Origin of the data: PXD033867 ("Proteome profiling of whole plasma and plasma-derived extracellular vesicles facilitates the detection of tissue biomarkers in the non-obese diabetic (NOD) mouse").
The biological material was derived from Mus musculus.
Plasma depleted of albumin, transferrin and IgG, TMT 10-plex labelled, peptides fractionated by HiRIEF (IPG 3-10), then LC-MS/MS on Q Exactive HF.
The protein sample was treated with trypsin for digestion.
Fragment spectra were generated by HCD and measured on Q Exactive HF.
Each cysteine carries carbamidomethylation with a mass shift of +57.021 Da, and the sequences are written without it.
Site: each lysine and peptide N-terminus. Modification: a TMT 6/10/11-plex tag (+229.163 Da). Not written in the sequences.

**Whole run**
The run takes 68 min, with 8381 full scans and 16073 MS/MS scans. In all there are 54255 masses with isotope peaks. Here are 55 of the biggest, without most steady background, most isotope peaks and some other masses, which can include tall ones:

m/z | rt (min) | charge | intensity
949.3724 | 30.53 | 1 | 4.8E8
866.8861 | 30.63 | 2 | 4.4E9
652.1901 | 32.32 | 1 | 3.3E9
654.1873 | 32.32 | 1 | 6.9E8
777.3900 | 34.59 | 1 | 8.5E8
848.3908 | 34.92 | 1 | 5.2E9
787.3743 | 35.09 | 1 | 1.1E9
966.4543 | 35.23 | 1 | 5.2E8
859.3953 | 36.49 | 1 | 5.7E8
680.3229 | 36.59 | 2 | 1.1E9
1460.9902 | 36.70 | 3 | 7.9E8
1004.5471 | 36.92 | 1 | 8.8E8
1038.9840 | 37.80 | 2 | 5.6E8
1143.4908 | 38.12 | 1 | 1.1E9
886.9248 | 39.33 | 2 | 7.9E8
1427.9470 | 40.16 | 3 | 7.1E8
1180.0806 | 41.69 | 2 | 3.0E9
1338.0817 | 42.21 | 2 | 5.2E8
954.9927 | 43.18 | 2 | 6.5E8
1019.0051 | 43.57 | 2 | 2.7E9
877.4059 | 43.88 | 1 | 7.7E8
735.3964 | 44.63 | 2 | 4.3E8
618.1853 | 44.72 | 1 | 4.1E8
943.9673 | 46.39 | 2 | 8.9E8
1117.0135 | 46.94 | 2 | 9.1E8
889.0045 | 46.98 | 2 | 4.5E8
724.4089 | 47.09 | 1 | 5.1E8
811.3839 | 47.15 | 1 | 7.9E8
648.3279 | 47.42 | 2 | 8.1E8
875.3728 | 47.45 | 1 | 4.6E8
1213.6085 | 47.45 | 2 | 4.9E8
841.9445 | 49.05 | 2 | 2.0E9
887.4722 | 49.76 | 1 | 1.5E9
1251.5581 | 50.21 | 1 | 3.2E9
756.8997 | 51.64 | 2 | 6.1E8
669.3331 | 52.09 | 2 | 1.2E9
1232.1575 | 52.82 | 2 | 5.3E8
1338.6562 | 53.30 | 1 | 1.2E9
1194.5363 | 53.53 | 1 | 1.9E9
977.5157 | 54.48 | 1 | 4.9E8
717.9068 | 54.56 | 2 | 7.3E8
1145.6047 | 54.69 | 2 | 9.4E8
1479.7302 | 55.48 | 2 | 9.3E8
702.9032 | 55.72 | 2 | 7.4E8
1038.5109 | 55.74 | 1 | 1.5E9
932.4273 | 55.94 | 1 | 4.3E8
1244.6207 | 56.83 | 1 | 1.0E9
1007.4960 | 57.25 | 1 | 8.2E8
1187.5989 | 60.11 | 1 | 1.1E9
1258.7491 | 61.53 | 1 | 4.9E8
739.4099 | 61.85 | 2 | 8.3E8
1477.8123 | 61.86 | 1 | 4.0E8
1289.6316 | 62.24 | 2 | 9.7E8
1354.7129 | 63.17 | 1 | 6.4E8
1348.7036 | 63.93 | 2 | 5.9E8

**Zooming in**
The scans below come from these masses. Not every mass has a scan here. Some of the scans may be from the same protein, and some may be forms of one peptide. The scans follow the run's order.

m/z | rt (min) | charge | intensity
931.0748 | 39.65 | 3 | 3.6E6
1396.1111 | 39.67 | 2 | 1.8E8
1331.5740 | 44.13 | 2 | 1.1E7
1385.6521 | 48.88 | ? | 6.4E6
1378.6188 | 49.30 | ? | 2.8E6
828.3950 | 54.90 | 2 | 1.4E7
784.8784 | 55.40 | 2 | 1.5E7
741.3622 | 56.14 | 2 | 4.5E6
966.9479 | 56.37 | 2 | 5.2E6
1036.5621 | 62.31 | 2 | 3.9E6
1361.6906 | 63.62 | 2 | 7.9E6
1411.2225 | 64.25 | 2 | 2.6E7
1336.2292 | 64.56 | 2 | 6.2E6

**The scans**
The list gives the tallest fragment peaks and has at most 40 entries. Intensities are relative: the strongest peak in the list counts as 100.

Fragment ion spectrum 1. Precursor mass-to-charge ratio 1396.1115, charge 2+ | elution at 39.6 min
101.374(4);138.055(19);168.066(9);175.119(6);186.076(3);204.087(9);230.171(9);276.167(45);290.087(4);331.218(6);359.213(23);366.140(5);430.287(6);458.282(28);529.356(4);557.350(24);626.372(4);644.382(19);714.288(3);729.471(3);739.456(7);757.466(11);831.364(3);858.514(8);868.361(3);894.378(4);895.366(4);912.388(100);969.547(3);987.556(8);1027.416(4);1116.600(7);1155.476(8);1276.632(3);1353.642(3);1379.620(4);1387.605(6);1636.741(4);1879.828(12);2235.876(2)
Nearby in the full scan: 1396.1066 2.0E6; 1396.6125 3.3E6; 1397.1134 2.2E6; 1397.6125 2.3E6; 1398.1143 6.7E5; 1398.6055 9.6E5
Proposed peptide: EVVSLTEECCAEGADPTCYDTR (prob. 99%)
Source protein: Vitamin D-binding protein (Gc, P21614)
Peak labels: 912.388 y7, 276.167 y2, 458.282 b2, 557.350 b3, 359.213 b1, 644.382 b4, 1879.828 b15, 757.466 b5, 230.171 tag ion, 858.514 b6, 1155.476 y10, 987.556 b7, 1116.600 b8, 739.456 b5-H2O, 430.287 a2, 331.218 a1, 175.119 y1, 1387.605 precursor-NH3²⁺, 626.372 b4-H2O, 1636.741 b12, 895.366 y7-NH3, 1027.416 y8, 529.356 a3, 894.378 y7-H2O, 969.547 b7-H2O, 729.471 a5, 1276.632 b9, 714.288 y5

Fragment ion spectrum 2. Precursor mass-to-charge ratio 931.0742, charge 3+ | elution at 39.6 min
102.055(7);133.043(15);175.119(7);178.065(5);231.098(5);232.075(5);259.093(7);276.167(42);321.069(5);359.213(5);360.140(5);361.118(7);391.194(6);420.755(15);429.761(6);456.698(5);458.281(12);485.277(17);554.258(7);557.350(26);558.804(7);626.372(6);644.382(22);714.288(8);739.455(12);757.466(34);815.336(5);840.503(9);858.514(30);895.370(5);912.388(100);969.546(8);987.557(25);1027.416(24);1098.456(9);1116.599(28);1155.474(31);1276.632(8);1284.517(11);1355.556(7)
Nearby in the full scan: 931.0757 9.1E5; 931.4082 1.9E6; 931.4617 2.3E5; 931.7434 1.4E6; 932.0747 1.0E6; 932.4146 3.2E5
The same neutral mass as scan 1, in a different charge state and at about the same time. Shared peaks include scan 1's b8, b9, y1, y2, y5, y7, y8 and y10.
Proposed peptide: EVVSLTEECCAEGADPTCYDTR (prob. 99%)
Source protein: Vitamin D-binding protein (Gc, P21614)
Peak labels: 912.388 y7, 276.167 y2, 757.466 b5, 1155.474 y10, 858.514 b6, 1116.599 b8, 557.350 b3, 987.557 b7, 1027.416 y8, 644.382 b4, 133.043 C(cam) immonium, 458.281 b2, 739.455 b5-H2O, 1284.517 y11, 840.503 b6-H2O, 1098.456 y9, 714.288 y5, 1276.632 b9, 969.546 b7-H2O, 361.118 int. CAE, 1355.556 y12, 259.093 int. EE, 175.119 y1, 102.055 E immonium, 554.258 y4, 391.194 y3, 626.372 b4-H2O, 231.098 int. TE, 360.140 int. TEE, 815.336 y6, 232.075 int. CA, 359.213 b1, 456.698 y7²⁺, 895.370 y7-NH3, 321.069 int. CC

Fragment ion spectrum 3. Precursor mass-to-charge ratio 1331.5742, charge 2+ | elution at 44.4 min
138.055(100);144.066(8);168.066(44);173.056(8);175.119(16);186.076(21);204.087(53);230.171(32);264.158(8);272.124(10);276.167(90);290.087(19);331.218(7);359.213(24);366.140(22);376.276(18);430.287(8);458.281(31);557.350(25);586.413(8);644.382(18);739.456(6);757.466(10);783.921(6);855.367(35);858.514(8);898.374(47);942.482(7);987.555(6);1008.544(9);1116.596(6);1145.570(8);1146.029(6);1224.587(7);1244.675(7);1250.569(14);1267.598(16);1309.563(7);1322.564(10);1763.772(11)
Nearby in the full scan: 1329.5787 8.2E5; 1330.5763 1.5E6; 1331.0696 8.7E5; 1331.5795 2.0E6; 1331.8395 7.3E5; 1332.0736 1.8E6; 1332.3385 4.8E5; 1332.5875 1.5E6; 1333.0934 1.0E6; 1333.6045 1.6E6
Proposed peptide: VVSLTEECCAEGADPTCYDTR (prob. 60%)
Source protein: Vitamin D-binding protein (Gc, P21614), if the peptide is right
Peak labels: 276.167 y2, 230.171 tag ion, 175.119 y1, 1322.564 precursor-H2O²⁺, 858.514 b6, 987.555 b7

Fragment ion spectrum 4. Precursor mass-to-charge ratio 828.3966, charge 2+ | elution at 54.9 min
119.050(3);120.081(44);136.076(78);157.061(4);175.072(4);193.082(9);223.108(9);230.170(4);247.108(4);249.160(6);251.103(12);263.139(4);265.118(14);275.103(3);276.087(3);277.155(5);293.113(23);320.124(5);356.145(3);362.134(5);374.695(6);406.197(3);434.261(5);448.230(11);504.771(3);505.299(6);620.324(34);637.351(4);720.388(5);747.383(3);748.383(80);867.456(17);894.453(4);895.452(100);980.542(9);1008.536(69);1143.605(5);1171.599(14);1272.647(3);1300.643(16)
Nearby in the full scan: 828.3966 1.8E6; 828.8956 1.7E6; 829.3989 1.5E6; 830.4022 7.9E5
Proposed peptide: GFADQFLYEYSS (prob. 99%)
Source protein: Vitamin D-binding protein (Gc, P21614)
Peak labels: 895.452 b6, 748.383 b5, 136.076 Y immonium, 1008.536 b7, 120.081 F immonium, 620.324 b4, 293.113 int. YE, 867.456 a6, 1300.643 b9, 265.118 int. YE-CO, 1171.599 b8, 251.103 int. YS, 193.082 y2, 223.108 int. YS-CO, 980.542 a7, 249.160 int. LY-CO, 505.299 b3, 434.261 b2, 277.155 int. LY, 1143.605 a8, 720.388 a5, 175.072 y2-H2O, 230.170 tag ion, 356.145 y3, 406.197 int. LYE, 275.103 int. YE-H2O, 1272.647 a9

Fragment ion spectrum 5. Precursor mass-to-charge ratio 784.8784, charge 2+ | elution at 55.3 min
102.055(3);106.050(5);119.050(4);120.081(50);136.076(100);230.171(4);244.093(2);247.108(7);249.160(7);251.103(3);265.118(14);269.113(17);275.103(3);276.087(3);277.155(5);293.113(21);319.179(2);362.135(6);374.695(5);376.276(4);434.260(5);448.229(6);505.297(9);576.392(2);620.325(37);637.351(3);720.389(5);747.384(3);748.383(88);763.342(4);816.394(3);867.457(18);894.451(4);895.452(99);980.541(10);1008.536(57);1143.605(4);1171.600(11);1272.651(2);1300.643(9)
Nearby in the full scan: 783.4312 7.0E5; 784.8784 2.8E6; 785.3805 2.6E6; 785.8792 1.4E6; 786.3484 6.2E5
Against scan 4, this peptide measures about 87.04 Da lighter. Shared peaks include that scan's b2, b3, b4, b5, b6, b7, b8 and b9. Shifted by that mass: scan 4's y2 to 106.050 (y1 here), y3 to 269.113 (y2 here).
Proposed peptide: GFADQFLYEYS (prob. 99%)
Source protein: Vitamin D-binding protein (Gc, P21614)
Peak labels: 136.076 Y immonium, 895.452 b6, 748.383 b5, 1008.536 b7, 120.081 F immonium, 620.325 b4, 293.113 int. YE, 867.457 a6, 269.113 y2, 265.118 int. YE-CO, 1171.600 b8, 980.541 a7, 1300.643 b9, 505.297 b3, 249.160 int. LY-CO, 434.260 b2, 277.155 int. LY, 106.050 y1, 720.389 a5, 1143.605 a8, 230.171 tag ion, 251.103 y2-H2O, 102.055 E immonium, 275.103 int. YE-H2O, 1272.651 a9, 244.093 int. DQ

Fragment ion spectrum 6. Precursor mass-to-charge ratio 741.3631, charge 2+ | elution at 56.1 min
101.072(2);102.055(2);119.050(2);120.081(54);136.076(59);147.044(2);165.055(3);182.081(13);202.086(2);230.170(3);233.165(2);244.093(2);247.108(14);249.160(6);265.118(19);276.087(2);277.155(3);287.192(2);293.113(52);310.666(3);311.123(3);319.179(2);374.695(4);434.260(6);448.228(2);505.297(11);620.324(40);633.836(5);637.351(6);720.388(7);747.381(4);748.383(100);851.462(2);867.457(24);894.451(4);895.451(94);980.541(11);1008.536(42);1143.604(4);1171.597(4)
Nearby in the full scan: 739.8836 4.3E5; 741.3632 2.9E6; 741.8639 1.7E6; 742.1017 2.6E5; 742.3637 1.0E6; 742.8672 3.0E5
Relative to scan 5, the neutral mass is about 87.03 Da lighter. Shared peaks include scan 5's b2, b3, b4, b5, b6, b7 and b8. Moved by the same mass: scan 5's y2 to 182.081 (y1 here).
Proposed peptide: GFADQFLYEY (prob. 99%)
Source protein: Vitamin D-binding protein (Gc, P21614)
Peak labels: 748.383 b5, 895.451 b6, 136.076 Y immonium, 120.081 F immonium, 293.113 y2-H2O, 1008.536 b7, 620.324 b4, 867.457 a6, 182.081 y1, 980.541 a7, 505.297 b3, 720.388 a5, 249.160 int. LY-CO, 434.260 b2, 1143.604 a8, 1171.597 b8, 277.155 int. LY, 311.123 y2, 230.170 tag ion, 244.093 int. DQ, 102.055 E immonium, 101.072 Q immonium, 287.192 b1

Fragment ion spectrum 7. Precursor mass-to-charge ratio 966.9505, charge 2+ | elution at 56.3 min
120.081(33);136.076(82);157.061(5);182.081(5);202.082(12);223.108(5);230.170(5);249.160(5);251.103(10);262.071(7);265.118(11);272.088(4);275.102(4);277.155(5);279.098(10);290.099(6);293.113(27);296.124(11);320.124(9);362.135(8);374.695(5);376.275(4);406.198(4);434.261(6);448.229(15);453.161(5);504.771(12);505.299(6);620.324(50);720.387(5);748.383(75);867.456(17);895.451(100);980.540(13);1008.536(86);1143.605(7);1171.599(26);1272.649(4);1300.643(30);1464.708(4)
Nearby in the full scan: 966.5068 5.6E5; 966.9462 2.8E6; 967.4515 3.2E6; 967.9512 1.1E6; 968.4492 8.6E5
Compared with scan 4, the neutral mass is about 277.11 Da heavier. Recurring here: that scan's b2, b3, b4, b5, b6, b7, b8 and b9.
Proposed peptide: GFADQFLYEYSSNY (prob. 99%)
Source protein: Vitamin D-binding protein (Gc, P21614)
Peak labels: 895.451 b6, 1008.536 b7, 136.076 Y immonium, 748.383 b5, 620.324 b4, 120.081 F immonium, 1300.643 b9, 293.113 int. YE, 1171.599 b8, 867.456 a6, 980.540 a7, 202.082 int. SN, 296.124 y2, 265.118 int. YE-CO, 251.103 int. YS, 279.098 y2-NH3, 1143.605 a8, 434.261 b2, 505.299 b3, 720.387 a5, 230.170 tag ion, 453.161 y4-NH3, 223.108 int. YS-CO, 277.155 int. LY, 249.160 int. LY-CO, 182.081 y1, 275.102 int. YE-H2O, 406.198 int. LYE, 1272.649 a9

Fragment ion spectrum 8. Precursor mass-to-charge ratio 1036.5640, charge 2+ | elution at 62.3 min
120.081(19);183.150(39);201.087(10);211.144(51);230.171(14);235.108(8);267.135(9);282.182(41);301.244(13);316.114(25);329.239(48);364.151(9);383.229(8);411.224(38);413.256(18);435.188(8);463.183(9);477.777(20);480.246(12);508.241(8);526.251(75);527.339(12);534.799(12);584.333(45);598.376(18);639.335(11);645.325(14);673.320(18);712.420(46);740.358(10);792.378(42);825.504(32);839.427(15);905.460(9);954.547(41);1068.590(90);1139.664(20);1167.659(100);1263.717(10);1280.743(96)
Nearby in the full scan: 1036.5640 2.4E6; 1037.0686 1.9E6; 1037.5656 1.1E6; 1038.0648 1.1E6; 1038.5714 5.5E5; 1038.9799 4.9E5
Proposed peptide: VPTANLENVLPLAEDFT (prob. 99%)
Source protein: Vitamin D-binding protein (Gc, P21614)
Peak labels: 1167.659 b9, 1280.743 b10, 1068.590 b8, 526.251 int. PLAED, 211.144 int. LP, 329.239 b1, 712.420 b5, 792.378 y7, 282.182 int. PLA, 954.547 b7, 183.150 int. LP-CO, 411.224 int. PLAE, 825.504 b6, 316.114 int. AED, 1139.664 a9, 120.081 F immonium, 673.320 int. PLAEDF, 598.376 b4, 230.171 tag ion, 301.244 a1, 527.339 b3, 201.087 int. AE, 1263.717 b10-NH3, 905.460 y8, 267.135 y2, 364.151 y3-H2O, 463.183 int. AEDF

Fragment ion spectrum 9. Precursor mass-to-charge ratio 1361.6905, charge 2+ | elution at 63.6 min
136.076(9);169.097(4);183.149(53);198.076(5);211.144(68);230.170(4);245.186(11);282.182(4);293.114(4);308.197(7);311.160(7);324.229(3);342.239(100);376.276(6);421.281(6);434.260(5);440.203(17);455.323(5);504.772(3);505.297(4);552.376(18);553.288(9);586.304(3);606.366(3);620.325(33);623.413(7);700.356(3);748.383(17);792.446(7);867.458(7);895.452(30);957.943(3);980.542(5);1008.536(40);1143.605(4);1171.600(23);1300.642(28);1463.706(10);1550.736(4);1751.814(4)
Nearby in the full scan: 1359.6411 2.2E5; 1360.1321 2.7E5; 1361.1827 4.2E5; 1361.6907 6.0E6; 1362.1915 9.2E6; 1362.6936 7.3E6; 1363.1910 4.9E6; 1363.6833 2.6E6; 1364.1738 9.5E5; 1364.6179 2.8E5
Against scan 7, this peptide measures about 789.48 Da heavier. Recurring here: that scan's b2, b3, b4, b5, b6, b7, b8 and b9.
Proposed peptide: GFADQFLYEYSSNYGQAPLPLL (prob. 99%)
Source protein: Vitamin D-binding protein (Gc, P21614)
Peak labels: 342.239 y3, 211.144 int. PL, 183.149 int. PL-CO, 1008.536 b7, 620.325 b4, 895.452 b6, 1300.642 b9, 1171.600 b8, 552.376 y5, 748.383 b5, 245.186 y2, 1463.706 b10, 136.076 Y immonium, 867.458 a6, 623.413 y6, 308.197 int. PLP, 421.281 int. PLPL, 455.323 y4, 980.542 a7, 434.260 b2, 169.097 int. AP, 1550.736 b11, 1143.605 a8, 293.114 int. YE, 505.297 b3, 230.170 tag ion, 1751.814 b13, 282.182 int. APL, 324.229 y3-H2O

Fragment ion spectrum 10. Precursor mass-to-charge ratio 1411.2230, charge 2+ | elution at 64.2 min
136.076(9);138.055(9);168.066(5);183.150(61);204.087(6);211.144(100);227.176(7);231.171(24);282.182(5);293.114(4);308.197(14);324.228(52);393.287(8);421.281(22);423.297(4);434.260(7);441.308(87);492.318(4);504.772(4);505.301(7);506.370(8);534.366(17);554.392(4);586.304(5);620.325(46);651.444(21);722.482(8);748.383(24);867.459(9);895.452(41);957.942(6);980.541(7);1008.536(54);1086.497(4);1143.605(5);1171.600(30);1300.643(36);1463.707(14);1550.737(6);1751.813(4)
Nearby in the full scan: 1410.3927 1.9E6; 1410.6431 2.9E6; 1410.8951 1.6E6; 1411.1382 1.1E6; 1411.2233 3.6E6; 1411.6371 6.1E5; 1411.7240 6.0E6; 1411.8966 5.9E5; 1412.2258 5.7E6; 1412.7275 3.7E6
Against scan 9, the neutral mass is about 99.07 Da heavier. Recurring here: that scan's b5, b6, b7, b8, b9, b10, b11 and b13. Moved by the same mass: scan 9's y3 to 441.308 (y4 here), y4 to 554.392 (y5 here), y5 to 651.444 (y6 here), y6 to 722.482 (y7 here).
Proposed peptide: GFADQFLYEYSSNYGQAPLPLLV (prob. 99%)
Source protein: Vitamin D-binding protein (Gc, P21614)
Peak labels: 211.144 int. PL, 441.308 y4, 183.150 int. PL-CO, 1008.536 b7, 324.228 int. LPL, 620.325 b4, 895.452 b6, 1300.643 b9, 1171.600 b8, 231.171 y2, 748.383 b5, 421.281 int. PLPL, 651.444 y6, 534.366 int. PLPLL, 308.197 int. PLP, 1463.707 b10, 867.459 a6, 136.076 Y immonium, 722.482 y7, 434.260 b2, 980.541 a7, 505.301 b3, 227.176 int. LL, 1550.737 b11, 1143.605 a8, 282.182 int. APL, 1751.813 b13, 293.114 int. YE, 423.297 y4-H2O, 554.392 y5

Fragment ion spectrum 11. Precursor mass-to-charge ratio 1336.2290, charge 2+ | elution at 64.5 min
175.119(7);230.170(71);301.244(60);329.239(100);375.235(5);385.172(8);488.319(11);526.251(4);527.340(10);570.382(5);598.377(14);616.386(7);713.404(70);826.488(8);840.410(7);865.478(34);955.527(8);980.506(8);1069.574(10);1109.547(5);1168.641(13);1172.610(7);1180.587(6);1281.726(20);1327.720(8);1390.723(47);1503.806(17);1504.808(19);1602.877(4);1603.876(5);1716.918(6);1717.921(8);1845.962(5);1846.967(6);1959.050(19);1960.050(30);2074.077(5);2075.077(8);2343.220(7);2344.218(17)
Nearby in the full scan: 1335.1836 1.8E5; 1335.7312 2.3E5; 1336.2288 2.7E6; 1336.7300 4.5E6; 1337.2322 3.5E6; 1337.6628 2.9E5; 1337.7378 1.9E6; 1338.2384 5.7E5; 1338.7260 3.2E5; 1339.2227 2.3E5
Compared with scan 8, this peptide measures about 599.33 Da heavier. Shared peaks include that scan's b1, b3 and b4.
Proposed peptide: VPTAN(deam)LENVLPLAEDFTEILSR (prob. 99%)
Source protein: Vitamin D-binding protein (Gc, P21614)
Peak labels: 329.239 b1, 230.170 tag ion, 713.404 b5, 301.244 a1, 1390.723 y12, 865.478 y7, 1960.050 y17 isotope, 1281.726 b10, 1959.050 y17, 1504.808 y13 isotope, 1503.806 y13, 2344.218 y21 isotope, 598.377 b4, 1168.641 b9, 488.319 y4, 527.340 b3, 1069.574 b8, 2075.077 y18 isotope, 1717.921 y15 isotope, 385.172 int. PTAN(deam), 826.488 b6, 980.506 y8, 1327.720 precursor-NH3²⁺, 955.527 b7, 2343.220 y21, 175.119 y1, 1846.967 y16 isotope, 1180.587 y10, 1716.918 y15, 1603.876 y14 isotope, 1109.547 y9, 570.382 a4, 375.235 y3, 1845.962 y16, 2074.077 y18, 526.251 int. PLAED, 1602.877 y14

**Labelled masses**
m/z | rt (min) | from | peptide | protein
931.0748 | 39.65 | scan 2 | EVVSLTEECCAEGADPTCYDTR | Gc
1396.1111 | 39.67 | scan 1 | EVVSLTEECCAEGADPTCYDTR | Gc
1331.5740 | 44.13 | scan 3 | VVSLTEECCAEGADPTCYDTR (uncertain) | Gc, if the peptide is right
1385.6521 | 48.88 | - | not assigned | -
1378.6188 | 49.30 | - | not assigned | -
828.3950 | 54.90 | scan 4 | GFADQFLYEYSS | Gc
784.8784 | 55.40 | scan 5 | GFADQFLYEYS | Gc
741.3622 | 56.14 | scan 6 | GFADQFLYEY | Gc
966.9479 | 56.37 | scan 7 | GFADQFLYEYSSNY | Gc
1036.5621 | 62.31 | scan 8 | VPTANLENVLPLAEDFT | Gc
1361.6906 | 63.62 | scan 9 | GFADQFLYEYSSNYGQAPLPLL | Gc
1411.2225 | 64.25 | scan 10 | GFADQFLYEYSSNYGQAPLPLLV | Gc
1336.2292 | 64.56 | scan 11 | VPTAN(deam)LENVLPLAEDFTEILSR | Gc

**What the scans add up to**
- Scans 1, 2, 4, 5, 6, 7, 8, 9, 10 and 11: 9 peptides of Vitamin D-binding protein (Gc, P21614). These scans cover residues 66-87, 154-176 and 243-264 of its 476 residues. Scan 3 may belong here too.